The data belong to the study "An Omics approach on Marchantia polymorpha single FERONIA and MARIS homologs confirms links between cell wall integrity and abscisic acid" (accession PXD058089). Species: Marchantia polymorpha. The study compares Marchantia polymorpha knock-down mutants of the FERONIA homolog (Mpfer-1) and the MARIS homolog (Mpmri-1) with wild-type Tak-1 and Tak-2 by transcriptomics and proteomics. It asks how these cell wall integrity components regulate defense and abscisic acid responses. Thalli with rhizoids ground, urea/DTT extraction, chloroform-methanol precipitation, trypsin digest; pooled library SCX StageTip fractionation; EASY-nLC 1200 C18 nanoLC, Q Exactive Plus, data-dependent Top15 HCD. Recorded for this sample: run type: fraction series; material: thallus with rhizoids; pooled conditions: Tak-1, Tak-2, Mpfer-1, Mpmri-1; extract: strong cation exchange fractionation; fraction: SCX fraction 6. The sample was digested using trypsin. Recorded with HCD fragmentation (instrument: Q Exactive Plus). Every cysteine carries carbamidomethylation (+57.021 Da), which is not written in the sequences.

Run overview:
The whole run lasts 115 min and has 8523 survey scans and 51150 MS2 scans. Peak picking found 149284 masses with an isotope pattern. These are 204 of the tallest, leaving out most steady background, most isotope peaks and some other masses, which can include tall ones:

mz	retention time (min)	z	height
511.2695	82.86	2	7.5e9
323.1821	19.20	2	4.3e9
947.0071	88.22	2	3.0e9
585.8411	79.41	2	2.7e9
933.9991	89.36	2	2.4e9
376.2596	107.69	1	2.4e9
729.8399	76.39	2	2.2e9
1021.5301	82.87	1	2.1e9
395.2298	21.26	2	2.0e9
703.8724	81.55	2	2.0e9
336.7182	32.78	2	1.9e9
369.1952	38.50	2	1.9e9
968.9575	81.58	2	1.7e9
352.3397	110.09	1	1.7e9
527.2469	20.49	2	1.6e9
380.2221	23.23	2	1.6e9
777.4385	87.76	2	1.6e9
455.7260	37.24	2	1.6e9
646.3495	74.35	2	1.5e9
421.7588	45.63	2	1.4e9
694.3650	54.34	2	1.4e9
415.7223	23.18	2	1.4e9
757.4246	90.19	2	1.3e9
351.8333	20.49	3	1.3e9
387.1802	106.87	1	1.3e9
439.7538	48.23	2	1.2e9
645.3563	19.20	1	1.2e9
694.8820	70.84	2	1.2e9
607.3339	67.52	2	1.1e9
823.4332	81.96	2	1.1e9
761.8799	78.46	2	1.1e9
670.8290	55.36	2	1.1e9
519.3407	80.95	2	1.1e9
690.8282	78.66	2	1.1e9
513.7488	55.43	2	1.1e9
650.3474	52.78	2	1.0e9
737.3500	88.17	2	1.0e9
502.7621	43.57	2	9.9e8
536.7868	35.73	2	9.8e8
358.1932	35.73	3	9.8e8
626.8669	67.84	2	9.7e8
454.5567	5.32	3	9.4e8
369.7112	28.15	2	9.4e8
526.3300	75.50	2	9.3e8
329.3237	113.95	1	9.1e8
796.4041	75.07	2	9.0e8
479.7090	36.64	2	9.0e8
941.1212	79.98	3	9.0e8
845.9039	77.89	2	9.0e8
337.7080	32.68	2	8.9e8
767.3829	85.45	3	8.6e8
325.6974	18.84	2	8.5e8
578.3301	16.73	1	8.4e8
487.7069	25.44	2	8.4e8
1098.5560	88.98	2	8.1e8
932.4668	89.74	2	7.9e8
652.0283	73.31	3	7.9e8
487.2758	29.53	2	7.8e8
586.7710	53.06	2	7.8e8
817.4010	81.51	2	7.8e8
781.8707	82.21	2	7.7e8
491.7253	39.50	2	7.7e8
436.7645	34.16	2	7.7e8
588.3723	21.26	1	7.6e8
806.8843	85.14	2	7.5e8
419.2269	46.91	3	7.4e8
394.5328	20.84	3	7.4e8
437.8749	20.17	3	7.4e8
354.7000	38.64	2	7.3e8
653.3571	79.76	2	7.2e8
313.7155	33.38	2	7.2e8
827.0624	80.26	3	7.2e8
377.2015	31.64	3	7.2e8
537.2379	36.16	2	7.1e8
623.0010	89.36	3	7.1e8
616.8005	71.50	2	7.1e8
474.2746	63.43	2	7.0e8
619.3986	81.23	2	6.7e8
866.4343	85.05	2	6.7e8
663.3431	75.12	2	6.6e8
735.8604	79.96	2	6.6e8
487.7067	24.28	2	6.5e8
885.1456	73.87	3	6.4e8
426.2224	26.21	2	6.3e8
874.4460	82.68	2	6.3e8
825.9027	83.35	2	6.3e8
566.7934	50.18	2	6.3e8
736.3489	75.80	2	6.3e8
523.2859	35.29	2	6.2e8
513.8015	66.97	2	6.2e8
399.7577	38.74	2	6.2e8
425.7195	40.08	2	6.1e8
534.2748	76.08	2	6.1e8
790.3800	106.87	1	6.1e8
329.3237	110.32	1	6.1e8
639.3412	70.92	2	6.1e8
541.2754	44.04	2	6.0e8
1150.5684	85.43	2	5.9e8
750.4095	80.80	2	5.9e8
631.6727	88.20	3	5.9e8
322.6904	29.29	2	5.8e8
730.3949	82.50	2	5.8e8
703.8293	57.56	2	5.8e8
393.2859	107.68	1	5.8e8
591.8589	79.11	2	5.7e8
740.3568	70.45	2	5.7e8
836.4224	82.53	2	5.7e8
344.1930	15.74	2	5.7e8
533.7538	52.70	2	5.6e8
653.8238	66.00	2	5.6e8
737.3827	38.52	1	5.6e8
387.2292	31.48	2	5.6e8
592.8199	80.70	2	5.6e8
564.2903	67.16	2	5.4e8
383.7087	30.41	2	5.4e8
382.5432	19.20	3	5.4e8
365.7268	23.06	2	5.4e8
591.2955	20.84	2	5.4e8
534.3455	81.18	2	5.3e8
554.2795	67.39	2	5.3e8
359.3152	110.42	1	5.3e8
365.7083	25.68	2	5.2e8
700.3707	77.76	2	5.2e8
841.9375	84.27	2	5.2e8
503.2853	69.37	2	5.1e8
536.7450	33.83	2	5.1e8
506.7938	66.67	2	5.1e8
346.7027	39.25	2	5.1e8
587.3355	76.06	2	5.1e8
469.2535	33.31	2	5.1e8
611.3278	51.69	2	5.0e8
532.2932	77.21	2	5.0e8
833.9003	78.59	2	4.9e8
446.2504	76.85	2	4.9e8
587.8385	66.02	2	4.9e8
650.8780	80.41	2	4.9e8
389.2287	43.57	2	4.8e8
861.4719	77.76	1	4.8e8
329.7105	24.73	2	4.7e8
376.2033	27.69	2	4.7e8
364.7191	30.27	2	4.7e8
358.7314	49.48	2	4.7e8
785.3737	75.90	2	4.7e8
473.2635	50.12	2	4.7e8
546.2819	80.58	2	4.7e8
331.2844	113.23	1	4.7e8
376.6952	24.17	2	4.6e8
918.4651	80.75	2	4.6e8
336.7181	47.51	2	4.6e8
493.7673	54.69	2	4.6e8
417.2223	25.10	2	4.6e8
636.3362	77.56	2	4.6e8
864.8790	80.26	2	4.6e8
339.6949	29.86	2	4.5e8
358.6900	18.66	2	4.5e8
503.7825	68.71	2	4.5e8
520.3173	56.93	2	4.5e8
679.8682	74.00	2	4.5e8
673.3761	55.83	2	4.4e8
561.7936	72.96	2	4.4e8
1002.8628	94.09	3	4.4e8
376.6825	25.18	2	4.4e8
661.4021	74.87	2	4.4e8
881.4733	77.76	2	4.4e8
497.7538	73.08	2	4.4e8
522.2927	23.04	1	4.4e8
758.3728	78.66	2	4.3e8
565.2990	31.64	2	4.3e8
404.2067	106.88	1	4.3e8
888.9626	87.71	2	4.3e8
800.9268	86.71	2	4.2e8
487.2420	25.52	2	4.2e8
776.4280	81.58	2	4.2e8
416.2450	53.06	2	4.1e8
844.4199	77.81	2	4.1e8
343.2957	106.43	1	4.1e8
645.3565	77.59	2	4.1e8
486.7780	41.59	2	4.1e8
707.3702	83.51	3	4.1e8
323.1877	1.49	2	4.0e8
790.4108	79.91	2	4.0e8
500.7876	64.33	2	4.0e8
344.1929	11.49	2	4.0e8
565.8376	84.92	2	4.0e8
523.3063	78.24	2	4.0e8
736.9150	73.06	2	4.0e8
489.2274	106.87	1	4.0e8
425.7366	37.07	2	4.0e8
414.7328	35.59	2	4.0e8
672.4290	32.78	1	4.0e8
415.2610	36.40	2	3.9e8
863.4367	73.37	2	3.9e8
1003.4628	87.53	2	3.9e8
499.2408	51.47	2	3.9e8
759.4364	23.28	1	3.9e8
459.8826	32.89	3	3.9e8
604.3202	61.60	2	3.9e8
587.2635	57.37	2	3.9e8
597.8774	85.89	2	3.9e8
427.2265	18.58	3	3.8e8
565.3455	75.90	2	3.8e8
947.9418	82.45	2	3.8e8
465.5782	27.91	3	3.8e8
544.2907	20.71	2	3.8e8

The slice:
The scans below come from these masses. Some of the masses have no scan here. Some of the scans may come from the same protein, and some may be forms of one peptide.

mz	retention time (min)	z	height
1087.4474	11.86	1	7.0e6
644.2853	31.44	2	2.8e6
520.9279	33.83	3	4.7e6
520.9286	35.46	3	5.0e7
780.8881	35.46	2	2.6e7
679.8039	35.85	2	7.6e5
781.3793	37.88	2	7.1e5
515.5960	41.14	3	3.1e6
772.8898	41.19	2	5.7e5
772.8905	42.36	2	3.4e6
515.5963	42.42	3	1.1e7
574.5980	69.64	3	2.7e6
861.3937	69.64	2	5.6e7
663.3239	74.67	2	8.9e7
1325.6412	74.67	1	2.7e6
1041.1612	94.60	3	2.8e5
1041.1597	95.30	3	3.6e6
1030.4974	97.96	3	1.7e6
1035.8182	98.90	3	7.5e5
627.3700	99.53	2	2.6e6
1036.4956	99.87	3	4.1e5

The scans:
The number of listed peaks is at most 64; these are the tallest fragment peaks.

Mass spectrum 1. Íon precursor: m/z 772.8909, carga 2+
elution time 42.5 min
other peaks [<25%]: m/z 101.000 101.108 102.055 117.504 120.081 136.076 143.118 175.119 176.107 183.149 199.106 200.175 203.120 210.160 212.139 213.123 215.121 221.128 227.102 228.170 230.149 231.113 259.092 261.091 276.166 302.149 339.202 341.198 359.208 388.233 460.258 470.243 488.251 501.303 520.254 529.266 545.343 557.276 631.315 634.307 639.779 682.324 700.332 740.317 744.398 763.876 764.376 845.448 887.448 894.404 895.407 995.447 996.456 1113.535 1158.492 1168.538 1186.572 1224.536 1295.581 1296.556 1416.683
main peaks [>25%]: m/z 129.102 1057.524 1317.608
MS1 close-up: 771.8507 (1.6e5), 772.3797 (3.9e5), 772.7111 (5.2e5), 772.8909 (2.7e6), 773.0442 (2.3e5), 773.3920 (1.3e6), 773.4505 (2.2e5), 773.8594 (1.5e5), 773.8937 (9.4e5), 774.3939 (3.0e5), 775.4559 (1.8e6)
Labelled peaks: y1 +R (175.12), y3 +NV (388.23), y5 +NE (631.32), y6 +I (744.40), y7 +T (845.45), y9 +PD (1057.52), y9++ (529.27), y10 +E (1186.57), y11 +M (1317.61), y12 +V (1416.68), b2 +KV (228.17), b3 +M (359.21), b4 +E (488.25), b6 +PD (700.33), b2-H2O (210.16), b3-H2O (341.20), b4-H2O (470.24), b6-H2O (682.32), a1 (101.11), a2 (200.18), a4 (460.26), prec-NH3++ (764.38), int. EP-CO (199.11), int. EP (227.10), int. ME (261.09), immonium E (102.06)
Proposed sequence: KVMEPDTINENVR
P(correct): 0.99
Source protein: Aminotransferase class I/classII large domain-containing protein (AXG93_4689s1670, A0A176WKI5)

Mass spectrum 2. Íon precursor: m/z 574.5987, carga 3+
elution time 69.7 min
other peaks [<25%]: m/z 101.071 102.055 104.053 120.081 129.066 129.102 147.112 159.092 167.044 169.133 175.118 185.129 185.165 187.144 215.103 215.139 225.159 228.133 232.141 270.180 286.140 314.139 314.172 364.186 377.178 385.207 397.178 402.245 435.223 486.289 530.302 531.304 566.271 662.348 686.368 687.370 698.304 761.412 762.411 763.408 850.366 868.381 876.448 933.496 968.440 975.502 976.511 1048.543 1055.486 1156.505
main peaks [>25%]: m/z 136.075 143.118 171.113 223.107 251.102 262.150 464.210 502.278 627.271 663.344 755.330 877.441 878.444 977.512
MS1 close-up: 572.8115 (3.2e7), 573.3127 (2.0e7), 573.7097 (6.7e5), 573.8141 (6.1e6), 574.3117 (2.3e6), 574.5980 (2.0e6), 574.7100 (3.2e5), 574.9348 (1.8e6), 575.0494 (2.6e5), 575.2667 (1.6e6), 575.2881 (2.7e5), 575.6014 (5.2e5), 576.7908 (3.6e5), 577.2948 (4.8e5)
Labelled peaks: y1 +R (175.12), y2 +S (262.15), y3 +D (377.18), y4 +S (464.21), y5 +Y (627.27), y5++ (314.14), y6 +A (698.30), y7 +G (755.33), y10 +GGV (968.44), b2 +SY (251.10), b3 +L (364.19), b4 +A (435.22), b9 (868.38), b9-H2O (850.37), a2 (223.11), int. GA-CO (101.07), int. GA (129.07), int. LA (185.13), int. VGA (228.13), immonium M (104.05), immonium Y (136.08)
Proposed sequence: SYLAMTSGGVGAYSDSR
P(correct): 0.99
Source protein: Aminotransferase class I/classII large domain-containing protein (AXG93_4689s1670, A0A176WKI5)

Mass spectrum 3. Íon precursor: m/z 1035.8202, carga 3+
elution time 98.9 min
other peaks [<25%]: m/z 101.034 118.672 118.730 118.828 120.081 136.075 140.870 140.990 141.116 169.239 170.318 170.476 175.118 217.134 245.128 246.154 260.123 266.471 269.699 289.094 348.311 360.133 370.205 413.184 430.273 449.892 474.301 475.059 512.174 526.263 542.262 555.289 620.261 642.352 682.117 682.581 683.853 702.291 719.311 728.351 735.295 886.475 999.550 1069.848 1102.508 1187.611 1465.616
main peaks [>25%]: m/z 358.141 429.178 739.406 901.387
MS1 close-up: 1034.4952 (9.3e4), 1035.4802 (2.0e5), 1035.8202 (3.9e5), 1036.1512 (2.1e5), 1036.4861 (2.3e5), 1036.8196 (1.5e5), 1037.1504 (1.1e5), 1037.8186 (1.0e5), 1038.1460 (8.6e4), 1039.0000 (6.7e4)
Labelled peaks: y1 +R (175.12), y2 +A (246.15), y4 +AI (430.27), y6 +PD (642.35), y7 +P (739.41), y7++ (370.21), y8 +F (886.48), y9 +L (999.55), y11 +GM (1187.61), b6 (719.31), b3-NH3 (358.14), b4-NH3 (429.18), b5-NH3 (542.26), b6-NH3 (702.29), b8-NH3 (901.39), int. PF-CO (217.13), int. PF (245.13), int. CQ (289.09), int. CQA (360.13), immonium F (120.08)
Proposed sequence: QVM(ox)ALCQAPFLMDDPNAGMLFPPDAIAR
P(correct): 0.90
Source protein: Aminotransferase class I/classII large domain-containing protein (AXG93_4689s1670, A0A176WKI5)

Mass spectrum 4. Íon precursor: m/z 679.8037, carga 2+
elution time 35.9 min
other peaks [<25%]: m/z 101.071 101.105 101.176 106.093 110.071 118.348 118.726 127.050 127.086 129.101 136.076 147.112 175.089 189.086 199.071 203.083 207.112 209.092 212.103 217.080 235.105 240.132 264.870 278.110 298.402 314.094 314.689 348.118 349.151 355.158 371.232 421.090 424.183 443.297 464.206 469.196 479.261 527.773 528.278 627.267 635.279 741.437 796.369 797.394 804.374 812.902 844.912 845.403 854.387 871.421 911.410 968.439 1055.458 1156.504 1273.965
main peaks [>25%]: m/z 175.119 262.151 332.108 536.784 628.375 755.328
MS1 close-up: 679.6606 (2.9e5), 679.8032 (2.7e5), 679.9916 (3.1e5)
Compared with scan 2, this peptide measures about 363.18 Da lighter. Shared peaks include that scan's y1, y2, y4, y5, y7 and y10.
Labelled peaks: y1 +R (175.12), y2 +S (262.15), y4 +SD (464.21), y5 +Y (627.27), y7 +GA (755.33), y8 +V (854.39), y9 +G (911.41), y10 +G (968.44), y11 +S (1055.46), y12 +T (1156.50), b2 +AM (203.08), y13-H2O++ (635.28), a2 (175.09), immonium Y (136.08)
Proposed sequence: AMTSGGVGAYSDSR
P(correct): 0.99
Source protein: Aminotransferase class I/classII large domain-containing protein (AXG93_4689s1670, A0A176WKI5)

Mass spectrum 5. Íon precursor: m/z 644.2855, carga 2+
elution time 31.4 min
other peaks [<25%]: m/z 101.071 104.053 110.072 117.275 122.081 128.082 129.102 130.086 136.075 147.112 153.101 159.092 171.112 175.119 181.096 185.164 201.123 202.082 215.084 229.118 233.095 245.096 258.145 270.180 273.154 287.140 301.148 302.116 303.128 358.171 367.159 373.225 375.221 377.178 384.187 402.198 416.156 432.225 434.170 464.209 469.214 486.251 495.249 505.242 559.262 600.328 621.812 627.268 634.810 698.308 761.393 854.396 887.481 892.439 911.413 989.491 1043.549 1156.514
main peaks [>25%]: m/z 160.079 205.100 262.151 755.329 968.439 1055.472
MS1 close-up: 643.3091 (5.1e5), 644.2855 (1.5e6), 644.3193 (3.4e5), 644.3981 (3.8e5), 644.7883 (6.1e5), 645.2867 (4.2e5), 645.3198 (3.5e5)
Relative to scan 4, the neutral mass is about 71.04 Da lighter. Recurring here: that scan's y4, y5, y7, y8, y9, y10, y11 and y12.
Labelled peaks: y1 +R (175.12), y2 +S (262.15), y3 +D (377.18), y4 +S (464.21), y5 +Y (627.27), y6 +A (698.31), y7 +G (755.33), y8 +V (854.40), y9 +G (911.41), y10 +G (968.44), y11 +S (1055.47), y12 +T (1156.51), b2 +MT (233.10), b5 +SGG (434.17), b2-H2O (215.08), b3-H2O (302.12), b5-H2O (416.16), a2 (205.10), int. SGG (202.08), int. SGGV (301.15), int. TSGG (303.13), immonium M (104.05), immonium Y (136.08)
Proposed sequence: MTSGGVGAYSDSR
P(correct): 0.99
Source protein: Aminotransferase class I/classII large domain-containing protein (AXG93_4689s1670, A0A176WKI5)

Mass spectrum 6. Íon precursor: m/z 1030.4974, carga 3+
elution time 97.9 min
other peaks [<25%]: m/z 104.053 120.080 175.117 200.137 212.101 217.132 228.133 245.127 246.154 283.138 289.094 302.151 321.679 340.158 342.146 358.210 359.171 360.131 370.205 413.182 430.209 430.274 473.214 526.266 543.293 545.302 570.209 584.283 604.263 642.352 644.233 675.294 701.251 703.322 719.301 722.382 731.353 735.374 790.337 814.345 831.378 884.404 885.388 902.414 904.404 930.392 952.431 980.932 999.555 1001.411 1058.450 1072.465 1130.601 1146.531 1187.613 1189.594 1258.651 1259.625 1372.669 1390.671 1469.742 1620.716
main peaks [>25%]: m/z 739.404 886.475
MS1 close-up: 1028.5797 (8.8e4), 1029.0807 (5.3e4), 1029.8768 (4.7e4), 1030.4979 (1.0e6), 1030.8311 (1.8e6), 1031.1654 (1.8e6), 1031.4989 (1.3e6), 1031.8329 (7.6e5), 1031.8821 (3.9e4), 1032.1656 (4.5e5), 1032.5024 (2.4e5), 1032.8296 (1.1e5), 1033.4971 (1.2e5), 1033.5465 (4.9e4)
Against scan 3, this peptide measures about 15.97 Da lighter. The peaks in common include that scan's y2, y4, y6, y7, y7++, y8, y9 and y11.
Labelled peaks: y1 +R (175.12), y2 +A (246.15), y4 +AI (430.27), y5 +D (545.30), y6 +P (642.35), y6++ (321.68), y7 +P (739.40), y7++ (370.21), y8 +F (886.48), y9 +L (999.56), y10 +M (1130.60), y11 +G (1187.61), y12 +A (1258.65), y14 +PN (1469.74), y14++ (735.37), b2 +QV (228.13), b3 +M (359.17), b4 +A (430.21), b5 +L (543.29), b6 +C (703.32), b7 +Q (831.38), b8 +A (902.41), b10 +PF (1146.53), b11 +L (1259.63), b14 +MDD (1620.72), y7-NH3 (722.38), b3-NH3 (342.15), b4-NH3 (413.18), b5-NH3 (526.27), b7-NH3 (814.35), b8-H2O (884.40), b8-NH3 (885.39), a2 (200.14), int. PN (212.10), int. PF-CO (217.13), int. PF (245.13), int. PNA (283.14), int. CQ (289.09), int. VMA (302.15), int. PNAG (340.16), int. PFL (358.21), int. CQA (360.13), int. ALCQ (473.21), int. PNAGML (584.28), int. PFLMDD (719.30), immonium M (104.05), immonium F (120.08)
Proposed sequence: QVMALCQAPFLMDDPNAGMLFPPDAIAR
P(correct): 0.99
Source protein: Aminotransferase class I/classII large domain-containing protein (AXG93_4689s1670, A0A176WKI5)

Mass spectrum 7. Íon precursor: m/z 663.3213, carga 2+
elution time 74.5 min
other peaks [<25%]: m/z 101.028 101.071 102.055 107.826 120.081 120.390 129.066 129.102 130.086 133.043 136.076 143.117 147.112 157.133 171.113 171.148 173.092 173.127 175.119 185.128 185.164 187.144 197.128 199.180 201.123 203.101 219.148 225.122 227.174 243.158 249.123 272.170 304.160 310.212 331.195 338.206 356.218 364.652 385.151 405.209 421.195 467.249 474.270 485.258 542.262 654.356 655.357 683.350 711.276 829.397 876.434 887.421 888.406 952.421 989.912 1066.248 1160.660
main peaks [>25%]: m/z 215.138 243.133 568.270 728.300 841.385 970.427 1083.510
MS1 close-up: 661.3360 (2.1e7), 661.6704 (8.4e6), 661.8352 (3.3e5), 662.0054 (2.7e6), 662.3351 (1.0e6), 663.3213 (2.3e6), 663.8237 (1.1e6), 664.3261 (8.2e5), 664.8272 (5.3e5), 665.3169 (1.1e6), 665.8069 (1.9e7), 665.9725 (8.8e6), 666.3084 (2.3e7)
Labelled peaks: y1 +R (175.12), y2 +E (304.16), y3 +T (405.21), y4 +Y (568.27), y5 +C (728.30), y5++ (364.65), y6 +L (841.39), y6++ (421.20), y7 +E (970.43), y8 +I (1083.51), y8++ (542.26), b2 +EL (243.13), b3 +I (356.22), b4 +E (485.26), y5-NH3 (711.28), y7-H2O (952.42), b2-H2O (225.12), b3-H2O (338.21), b4-H2O (467.25), a1 (102.06), a2 (215.14), int. LI-CO (199.18), int. LI (227.17), immonium C(cam) (133.04), immonium Y (136.08)
Proposed sequence: ELIELCYTER
P(correct): 0.99
Source protein: Aminotransferase class I/classII large domain-containing protein (AXG93_4689s1670, A0A176WKI5)

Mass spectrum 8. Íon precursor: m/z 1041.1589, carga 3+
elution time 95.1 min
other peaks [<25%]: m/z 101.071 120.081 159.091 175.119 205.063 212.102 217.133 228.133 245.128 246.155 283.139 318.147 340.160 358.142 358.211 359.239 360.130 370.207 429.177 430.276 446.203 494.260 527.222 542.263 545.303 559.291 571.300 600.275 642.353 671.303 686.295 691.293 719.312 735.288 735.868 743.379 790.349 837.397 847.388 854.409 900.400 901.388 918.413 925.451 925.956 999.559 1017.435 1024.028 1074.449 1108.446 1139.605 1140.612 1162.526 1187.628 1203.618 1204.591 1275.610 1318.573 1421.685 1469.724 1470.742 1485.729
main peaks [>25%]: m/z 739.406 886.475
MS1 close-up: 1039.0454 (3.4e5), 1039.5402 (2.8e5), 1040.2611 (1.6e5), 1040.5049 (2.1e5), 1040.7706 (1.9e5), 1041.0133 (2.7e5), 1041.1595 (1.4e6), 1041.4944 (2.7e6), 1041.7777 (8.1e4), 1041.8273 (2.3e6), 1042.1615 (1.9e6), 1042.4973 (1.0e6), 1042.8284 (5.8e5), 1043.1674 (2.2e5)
Relative to scan 3, the neutral mass is about 16.02 Da heavier. Shared peaks include scan 3's y1, y2, y4, y6, y7, y7++, y8 and y9. Shifted by that mass: scan 3's y11 to 1203.62.
Labelled peaks: y1 +R (175.12), y2 +A (246.16), y3 +I (359.24), y4 +A (430.28), y5 +D (545.30), y6 +P (642.35), y7 +P (739.41), y7++ (370.21), y8 +F (886.48), y9 +L (999.56), y11 +GM(ox) (1203.62), y14 +PNA (1485.73), y14++ (743.38), b2 +QV (228.13), b4 +M(ox)A (446.20), b5 +L (559.29), b6 +C (719.31), b7 +Q (847.39), b8 +A (918.41), b10 +PF (1162.53), b11 +L (1275.61), b3-NH3 (358.14), b4-NH3 (429.18), b5-NH3 (542.26), b8-H2O (900.40), b8-NH3 (901.39), a1 (101.07), int. GM(ox) (205.06), int. PN (212.10), int. PF-CO (217.13), int. PF (245.13), int. PNA (283.14), int. VM(ox)A (318.15), int. PNAG (340.16), int. PFL (358.21), int. CQA (360.13), int. PPDAI (494.26), int. PNAGM(ox)L (600.28), immonium F (120.08)
Proposed sequence: QVM(ox)ALCQAPFLMDDPNAGM(ox)LFPPDAIAR
P(correct): 0.98
Source protein: Aminotransferase class I/classII large domain-containing protein (AXG93_4689s1670, A0A176WKI5)

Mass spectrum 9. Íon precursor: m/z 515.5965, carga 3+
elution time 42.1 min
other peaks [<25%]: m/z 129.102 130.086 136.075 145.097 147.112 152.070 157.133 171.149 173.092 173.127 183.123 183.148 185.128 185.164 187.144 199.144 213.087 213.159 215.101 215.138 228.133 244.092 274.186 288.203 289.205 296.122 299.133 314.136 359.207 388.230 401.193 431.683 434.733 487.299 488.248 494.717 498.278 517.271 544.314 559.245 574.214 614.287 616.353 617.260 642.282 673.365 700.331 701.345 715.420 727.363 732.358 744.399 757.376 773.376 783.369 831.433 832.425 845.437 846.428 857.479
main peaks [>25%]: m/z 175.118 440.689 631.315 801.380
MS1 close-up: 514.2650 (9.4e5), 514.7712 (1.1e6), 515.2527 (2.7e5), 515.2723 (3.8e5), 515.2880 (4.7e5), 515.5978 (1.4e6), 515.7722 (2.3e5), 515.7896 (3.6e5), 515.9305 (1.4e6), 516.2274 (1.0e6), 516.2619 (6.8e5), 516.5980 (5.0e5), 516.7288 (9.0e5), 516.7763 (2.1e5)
Same neutral mass as scan 1, in a different charge state and at about the same time. The peaks in common include scan 1's b3, b4, b6, y1, y3, y5, y6 and y7.
Labelled peaks: y1 +R (175.12), y2 +V (274.19), y3 +N (388.23), y4 +E (517.27), y5 +N (631.32), y6 +I (744.40), y7 +T (845.44), b3 +KVM (359.21), b4 +E (488.25), b6 +PD (700.33), b7 +T (801.38), b7++ (401.19), y5-NH3 (614.29), b7-H2O (783.37), int. TI-CO (187.14), int. PD (213.09), int. TI (215.14), int. IN (228.13), int. NE (244.09), int. PDT-H2O (296.12), int. PDT (314.14)
Proposed sequence: KVMEPDTINENVR
P(correct): 0.99
Source protein: Aminotransferase class I/classII large domain-containing protein (AXG93_4689s1670, A0A176WKI5)

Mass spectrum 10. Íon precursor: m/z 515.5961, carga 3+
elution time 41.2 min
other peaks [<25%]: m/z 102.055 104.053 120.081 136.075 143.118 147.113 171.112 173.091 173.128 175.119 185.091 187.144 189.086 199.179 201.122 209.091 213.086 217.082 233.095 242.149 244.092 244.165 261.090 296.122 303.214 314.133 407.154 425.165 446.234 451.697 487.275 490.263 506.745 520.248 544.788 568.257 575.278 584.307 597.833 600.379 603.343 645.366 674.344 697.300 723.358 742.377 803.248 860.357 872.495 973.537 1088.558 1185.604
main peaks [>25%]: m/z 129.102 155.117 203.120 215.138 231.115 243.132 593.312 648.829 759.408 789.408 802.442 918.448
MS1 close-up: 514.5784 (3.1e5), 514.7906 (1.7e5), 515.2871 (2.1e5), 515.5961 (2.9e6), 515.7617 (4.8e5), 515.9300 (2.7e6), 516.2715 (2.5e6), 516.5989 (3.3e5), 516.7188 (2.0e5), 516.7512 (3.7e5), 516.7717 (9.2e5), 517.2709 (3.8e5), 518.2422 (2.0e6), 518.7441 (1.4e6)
Labelled peaks: y1 +K (147.11), y2 +R (303.21), y5 +ENV (645.37), y6 +N (759.41), y7 +I (872.50), y8 +T (973.54), y8++ (487.28), y9 +D (1088.56), y9++ (544.79), y10 +P (1185.60), y10++ (593.31), y12++ +ME (723.36), b2 +VM (231.12), y1-H2O (129.10), y6-NH3 (742.38), y10-H2O++ (584.31), y11-H2O++ (648.83), a2 (203.12), int. PDT-H2O (296.12), int. PDT (314.13), immonium E (102.06), immonium M (104.05)
Proposed sequence: VMEPDTINENVRK
P(correct): 0.99
Source protein: Aminotransferase class I/classII large domain-containing protein (AXG93_4689s1670, A0A176WKI5)

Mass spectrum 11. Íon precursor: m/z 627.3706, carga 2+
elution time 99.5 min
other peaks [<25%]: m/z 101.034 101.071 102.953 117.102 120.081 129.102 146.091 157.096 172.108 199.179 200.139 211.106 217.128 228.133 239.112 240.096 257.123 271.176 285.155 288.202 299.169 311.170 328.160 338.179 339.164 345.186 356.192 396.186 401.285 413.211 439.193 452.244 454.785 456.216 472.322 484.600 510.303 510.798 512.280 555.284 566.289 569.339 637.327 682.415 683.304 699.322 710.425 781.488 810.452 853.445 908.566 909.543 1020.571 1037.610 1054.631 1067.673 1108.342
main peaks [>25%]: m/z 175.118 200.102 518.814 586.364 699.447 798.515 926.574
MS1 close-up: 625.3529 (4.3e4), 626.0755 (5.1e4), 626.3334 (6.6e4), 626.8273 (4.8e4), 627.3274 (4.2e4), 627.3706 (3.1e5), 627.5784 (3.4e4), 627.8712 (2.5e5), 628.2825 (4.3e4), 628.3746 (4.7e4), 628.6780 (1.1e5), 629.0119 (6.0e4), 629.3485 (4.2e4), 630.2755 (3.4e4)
Labelled peaks: y1 +R (175.12), y2 +I (288.20), y3 +L (401.29), y4 +A (472.32), y5 +N (586.36), y6 +L (699.45), y7 +V (798.52), y8 +Q (926.57), y9 +Q (1054.63), b1 +(carb)-G (101.03), b2 +V (200.10), b3 +Q (328.16), b4 +Q (456.22), b5 +V (555.28), b8 +LNA (853.45), y2-NH3 (271.18), y5-NH3 (569.34), y6-NH3 (682.42), y7-NH3 (781.49), y8-NH3 (909.54), y9-NH3 (1037.61), b4-NH3 (439.19), a2 (172.11), int. VQ-CO (200.14), int. VQ (228.13), int. QQ (257.12), int. LNA (299.17), int. VQQ (356.19), immonium Q (101.07)
Proposed sequence: (carb)-GVQQVLNALIR
P(correct): 0.90
Source protein: Aminotransferase class I/classII large domain-containing protein (AXG93_4689s1670, A0A176WKI5)

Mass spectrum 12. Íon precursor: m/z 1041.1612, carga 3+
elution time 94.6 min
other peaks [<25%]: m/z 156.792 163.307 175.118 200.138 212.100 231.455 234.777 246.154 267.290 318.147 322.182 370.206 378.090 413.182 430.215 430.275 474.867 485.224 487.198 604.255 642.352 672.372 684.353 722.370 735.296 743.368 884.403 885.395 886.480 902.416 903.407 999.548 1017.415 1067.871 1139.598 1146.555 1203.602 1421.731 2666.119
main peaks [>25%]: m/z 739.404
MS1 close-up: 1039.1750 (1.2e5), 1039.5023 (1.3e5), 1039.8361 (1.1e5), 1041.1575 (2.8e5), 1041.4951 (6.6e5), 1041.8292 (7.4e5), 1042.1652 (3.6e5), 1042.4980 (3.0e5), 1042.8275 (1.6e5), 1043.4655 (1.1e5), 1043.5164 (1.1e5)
The same precursor as scan 8. A modification may sit on another residue here, which would move the fragments between the two sites. The peaks in common include that scan's y4, y6, y7, y7++, y8, y9, y11 and y14++.
Labelled peaks: y1 +R (175.12), y2 +A (246.15), y4 +AI (430.28), y6 +PD (642.35), y7 +P (739.40), y7++ (370.21), y8 +F (886.48), y9 +L (999.55), y11 +GM(ox) (1203.60), y14++ +PNA (743.37), b8 (902.42), y7-NH3 (722.37), b4-NH3 (413.18), b8-H2O (884.40), b8-NH3 (885.40), a2 (200.14), int. PN (212.10), int. GM(ox)L (318.15), int. PFLM(ox)DD (735.30)
Proposed sequence: QVMALCQAPFLM(ox)DDPNAGM(ox)LFPPDAIAR
P(correct): 0.90
Source protein: Aminotransferase class I/classII large domain-containing protein (AXG93_4689s1670, A0A176WKI5)

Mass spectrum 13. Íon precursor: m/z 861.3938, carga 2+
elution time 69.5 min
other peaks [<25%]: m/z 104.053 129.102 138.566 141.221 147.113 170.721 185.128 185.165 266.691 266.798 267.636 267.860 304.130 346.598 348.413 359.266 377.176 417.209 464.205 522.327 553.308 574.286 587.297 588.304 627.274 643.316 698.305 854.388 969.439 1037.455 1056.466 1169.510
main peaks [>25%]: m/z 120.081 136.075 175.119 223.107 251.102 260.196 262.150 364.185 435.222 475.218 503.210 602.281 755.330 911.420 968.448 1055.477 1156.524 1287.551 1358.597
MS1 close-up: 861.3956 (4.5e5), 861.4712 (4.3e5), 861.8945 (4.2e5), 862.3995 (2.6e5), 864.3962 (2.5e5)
Same neutral mass as scan 2, in a different charge state and at about the same time. Shared peaks include that scan's y1, y2, y3, y4, y5, y6, y7 and y10.
Labelled peaks: y1 +R (175.12), y2 +S (262.15), y3 +D (377.18), y4 +S (464.21), y5 +Y (627.27), y6 +A (698.31), y7 +G (755.33), y8 +V (854.39), y9 +G (911.42), y10 +G (968.45), y11 +S (1055.48), y12 +T (1156.52), y13 +M (1287.55), y14 +A (1358.60), b2 +SY (251.10), b3 +L (364.19), b4 +A (435.22), y11-H2O (1037.46), b4-H2O (417.21), a2 (223.11), int. LA (185.13), int. AMT (304.13), immonium M (104.05), immonium Y (136.08)
Proposed sequence: SYLAMTSGGVGAYSDSR
P(correct): 0.99
Source protein: Aminotransferase class I/classII large domain-containing protein (AXG93_4689s1670, A0A176WKI5)

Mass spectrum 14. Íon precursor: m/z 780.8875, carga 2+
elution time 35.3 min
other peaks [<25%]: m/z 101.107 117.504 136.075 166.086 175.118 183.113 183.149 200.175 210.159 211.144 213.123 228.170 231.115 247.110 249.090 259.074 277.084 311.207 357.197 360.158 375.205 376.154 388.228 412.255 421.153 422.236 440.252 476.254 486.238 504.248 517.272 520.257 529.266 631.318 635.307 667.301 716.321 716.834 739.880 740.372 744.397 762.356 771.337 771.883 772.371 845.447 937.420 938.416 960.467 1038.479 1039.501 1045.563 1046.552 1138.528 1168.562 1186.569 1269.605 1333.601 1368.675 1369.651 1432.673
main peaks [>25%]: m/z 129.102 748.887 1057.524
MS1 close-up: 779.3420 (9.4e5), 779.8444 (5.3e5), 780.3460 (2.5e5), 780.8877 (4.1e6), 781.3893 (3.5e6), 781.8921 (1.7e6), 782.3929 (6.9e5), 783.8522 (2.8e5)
Against scan 9, the neutral mass is about 15.99 Da heavier. Shared peaks include scan 9's y1, y3, y4, y5, y6 and y7. Moved by the same mass: that scan's b3 to 375.21, b4 to 504.25, b6 to 716.32.
Labelled peaks: y1 +R (175.12), y3 +NV (388.23), y4 +E (517.27), y5 +N (631.32), y6 +I (744.40), y7 +T (845.45), y8 +D (960.47), y9 +P (1057.52), y9++ (529.27), y10 +E (1186.57), y11 +M(ox) (1333.60), y11++ (667.30), y12 +V (1432.67), y12++ (716.83), b2 +KV (228.17), b3 +M(ox) (375.21), b4 +E (504.25), b6 +PD (716.32), y9-H2O (1039.50), y9-H2O++ (520.26), y10-H2O (1168.56), y11-CH4SO (1269.61), y11-CH4SO++ (635.31), y12-CH4SO (1368.68), b2-H2O (210.16), b2-NH3 (211.14), b3-CH4SO (311.21), b3-H2O (357.20), b4-CH4SO (440.25), b4-H2O (486.24), a1 (101.11), a2 (200.18), a4 (476.25), prec-CH4SO++ (748.89), prec-H2O++ (771.88), prec-NH3++ (772.37), int. VM(ox) (247.11), int. M(ox)E-CO (249.09), int. M(ox)E-H2O (259.07), int. M(ox)E (277.08), int. VM(ox)E (376.15)
Proposed sequence: KVM(ox)EPDTINENVR
P(correct): 0.99
Source protein: Aminotransferase class I/classII large domain-containing protein (AXG93_4689s1670, A0A176WKI5)

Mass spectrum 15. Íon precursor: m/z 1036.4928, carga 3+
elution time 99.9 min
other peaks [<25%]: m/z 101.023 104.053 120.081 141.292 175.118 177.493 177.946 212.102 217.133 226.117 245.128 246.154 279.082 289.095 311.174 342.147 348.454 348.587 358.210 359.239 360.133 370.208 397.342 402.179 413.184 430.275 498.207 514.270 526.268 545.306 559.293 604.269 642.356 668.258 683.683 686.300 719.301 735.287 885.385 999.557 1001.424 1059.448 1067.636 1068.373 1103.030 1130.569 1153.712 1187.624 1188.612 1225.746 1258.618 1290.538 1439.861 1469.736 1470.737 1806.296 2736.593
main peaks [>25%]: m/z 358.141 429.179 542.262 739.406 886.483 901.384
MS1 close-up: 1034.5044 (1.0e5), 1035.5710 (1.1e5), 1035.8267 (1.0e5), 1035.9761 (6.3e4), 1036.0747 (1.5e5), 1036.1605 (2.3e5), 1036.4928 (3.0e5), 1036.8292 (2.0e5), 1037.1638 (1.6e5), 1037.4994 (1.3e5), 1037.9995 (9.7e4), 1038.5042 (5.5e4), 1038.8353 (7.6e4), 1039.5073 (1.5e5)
Labelled peaks: y1 +R (175.12), y2 +A (246.15), y3 +I (359.24), y4 +A (430.28), y5 +D (545.31), y6 +P (642.36), y7 +P (739.41), y7++ (370.21), y8 +F (886.48), y9 +L (999.56), y11 +GM (1187.62), y14 +PNA (1469.74), b3-NH3 (342.15), b4-NH3 (413.18), b5-NH3 (526.27), b6-NH3 (686.30), b8-NH3 (885.39), int. PN (212.10), int. PF-CO (217.13), int. PF (245.13), int. CQ (289.10), int. PFL (358.21), int. CQA (360.13), int. LCQ (402.18), immonium M (104.05), immonium F (120.08), y14 isotope (1470.74)
Proposed sequence: QVMALCQAPFLM(ox)DDPNAGMLFPPDAIAR at M+2
P(correct): 0.60
Competing matches: QVM(ox)ALCQAPFLMDDPN(deam)AGMLFPPDAIAR at M+1 (confidence 0.15); QVM(ox)ALCQAPFLMDDPNAGMLFPPDAIAR at M+2 (confidence 0.10)
Source protein: Aminotransferase class I/classII large domain-containing protein (AXG93_4689s1670, A0A176WKI5)

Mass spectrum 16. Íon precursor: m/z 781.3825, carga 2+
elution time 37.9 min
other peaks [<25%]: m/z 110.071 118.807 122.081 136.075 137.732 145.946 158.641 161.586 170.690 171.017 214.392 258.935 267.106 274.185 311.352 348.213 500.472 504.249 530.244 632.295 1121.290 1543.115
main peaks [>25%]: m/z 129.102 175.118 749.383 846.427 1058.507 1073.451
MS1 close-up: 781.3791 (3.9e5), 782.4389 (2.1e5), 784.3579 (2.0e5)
Against scan 14, this peptide measures about 0.99 Da heavier. Recurring here: scan 14's b4 and y1. Shifted by that mass: that scan's y5 to 632.30, y7 to 846.43, y9 to 1058.51.
Labelled peaks: y1 +R (175.12), y2 +V (274.19), y5 +NEN(deam) (632.30), y7 +TI (846.43), y9 +PD (1058.51), b4 (504.25), prec-CH4SO++ (749.38)
Proposed sequence: KVM(ox)EPDTINEN(deam)VR
P(correct): 0.60
Competing matches: KVM(ox)EPDTIN(deam)ENVR (confidence 0.25)
Source protein: Aminotransferase class I/classII large domain-containing protein (AXG93_4689s1670, A0A176WKI5)

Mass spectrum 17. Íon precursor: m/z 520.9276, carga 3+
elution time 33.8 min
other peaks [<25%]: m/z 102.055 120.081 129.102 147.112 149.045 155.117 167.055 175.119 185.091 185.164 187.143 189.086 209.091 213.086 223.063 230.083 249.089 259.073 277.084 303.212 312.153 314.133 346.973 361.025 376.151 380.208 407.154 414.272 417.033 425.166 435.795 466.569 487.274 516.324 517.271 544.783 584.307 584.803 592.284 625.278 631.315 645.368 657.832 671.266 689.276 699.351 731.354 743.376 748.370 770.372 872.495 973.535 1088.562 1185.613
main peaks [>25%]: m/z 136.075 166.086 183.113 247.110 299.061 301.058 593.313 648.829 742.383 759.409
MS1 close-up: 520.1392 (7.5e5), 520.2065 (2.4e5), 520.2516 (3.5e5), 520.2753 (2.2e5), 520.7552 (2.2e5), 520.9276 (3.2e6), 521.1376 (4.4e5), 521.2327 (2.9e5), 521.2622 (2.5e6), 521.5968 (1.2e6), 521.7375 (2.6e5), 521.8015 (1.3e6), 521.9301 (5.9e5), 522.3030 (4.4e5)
Against scan 10, this peptide measures about 15.99 Da heavier. Recurring here: scan 10's y6, y7, y8, y8++, y9, y9++, y10 and y10++. Shifted by that mass, divided by the ion's charge: scan 10's b2 to 247.11, y12++ to 731.35.
Labelled peaks: y1 +K (147.11), y2 +R (303.21), y4 +NV (516.32), y5 +E (645.37), y6 +N (759.41), y6++ (380.21), y7 +I (872.50), y8 +T (973.54), y8++ (487.27), y9 +D (1088.56), y9++ (544.78), y10 +P (1185.61), y10++ (593.31), y11++ +E (657.83), y12++ +M(ox) (731.35), b2 +VM(ox) (247.11), b3 +E (376.15), b6 +PDT (689.28), y1-H2O (129.10), y6-NH3 (742.38), y10-H2O++ (584.31), y10-NH3++ (584.80), y11-H2O++ (648.83), y12-CH4SO++ (699.35), b2-CH4SO (183.11), b3-CH4SO (312.15), b6-CH4SO (625.28), b6-H2O (671.27), int. PD-CO (185.09), int. PD (213.09), int. M(ox)E-CO (249.09), int. M(ox)E-H2O (259.07), int. M(ox)E (277.08), int. PDT (314.13), immonium E (102.06)
Proposed sequence: VM(ox)EPDTINENVRK
P(correct): 0.99
Source protein: Aminotransferase class I/classII large domain-containing protein (AXG93_4689s1670, A0A176WKI5)

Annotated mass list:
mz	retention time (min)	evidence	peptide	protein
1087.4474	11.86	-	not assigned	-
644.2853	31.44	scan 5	MTSGGVGAYSDSR	Aminotransferase class I/classII large domain-containing protein (A0A176WKI5)
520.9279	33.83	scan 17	VM(ox)EPDTINENVRK	Aminotransferase class I/classII large domain-containing protein (A0A176WKI5)
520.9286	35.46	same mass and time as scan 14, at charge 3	KVM(ox)EPDTINENVR	Aminotransferase class I/classII large domain-containing protein (A0A176WKI5)
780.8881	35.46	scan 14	KVM(ox)EPDTINENVR	Aminotransferase class I/classII large domain-containing protein (A0A176WKI5)
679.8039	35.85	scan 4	AMTSGGVGAYSDSR	Aminotransferase class I/classII large domain-containing protein (A0A176WKI5)
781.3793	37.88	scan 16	KVM(ox)EPDTINEN(deam)VR (site uncertain)	Aminotransferase class I/classII large domain-containing protein (A0A176WKI5)
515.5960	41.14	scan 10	VMEPDTINENVRK	Aminotransferase class I/classII large domain-containing protein (A0A176WKI5)
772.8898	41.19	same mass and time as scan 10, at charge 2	VMEPDTINENVRK	Aminotransferase class I/classII large domain-containing protein (A0A176WKI5)
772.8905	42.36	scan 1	KVMEPDTINENVR	Aminotransferase class I/classII large domain-containing protein (A0A176WKI5)
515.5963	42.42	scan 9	KVMEPDTINENVR	Aminotransferase class I/classII large domain-containing protein (A0A176WKI5)
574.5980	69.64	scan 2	SYLAMTSGGVGAYSDSR	Aminotransferase class I/classII large domain-containing protein (A0A176WKI5)
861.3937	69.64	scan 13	SYLAMTSGGVGAYSDSR	Aminotransferase class I/classII large domain-containing protein (A0A176WKI5)
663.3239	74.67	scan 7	ELIELCYTER	Aminotransferase class I/classII large domain-containing protein (A0A176WKI5)
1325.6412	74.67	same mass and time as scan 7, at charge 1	ELIELCYTER	Aminotransferase class I/classII large domain-containing protein (A0A176WKI5)
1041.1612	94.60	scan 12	QVMALCQAPFLM(ox)DDPNAGM(ox)LFPPDAIAR	Aminotransferase class I/classII large domain-containing protein (A0A176WKI5)
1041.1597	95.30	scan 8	QVM(ox)ALCQAPFLMDDPNAGM(ox)LFPPDAIAR	Aminotransferase class I/classII large domain-containing protein (A0A176WKI5)
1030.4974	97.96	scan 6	QVMALCQAPFLMDDPNAGMLFPPDAIAR	Aminotransferase class I/classII large domain-containing protein (A0A176WKI5)
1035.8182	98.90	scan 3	QVM(ox)ALCQAPFLMDDPNAGMLFPPDAIAR	Aminotransferase class I/classII large domain-containing protein (A0A176WKI5)
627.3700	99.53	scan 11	(carb)-GVQQVLNALIR	Aminotransferase class I/classII large domain-containing protein (A0A176WKI5)
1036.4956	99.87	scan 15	QVMALCQAPFLM(ox)DDPNAGMLFPPDAIAR at M+2 (modification uncertain)	Aminotransferase class I/classII large domain-containing protein (A0A176WKI5)

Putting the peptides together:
- Scans 1, 2, 3, 4, 5, 6, 7, 8, 9, 10, 11, 12, 13, 14, 15, 16 and 17: 8 peptides of Aminotransferase class I/classII large domain-containing protein (AXG93_4689s1670, A0A176WKI5). These scans cover residues 5-18, 62-89, 92-108, 143-153 and 235-244 of its 481 residues.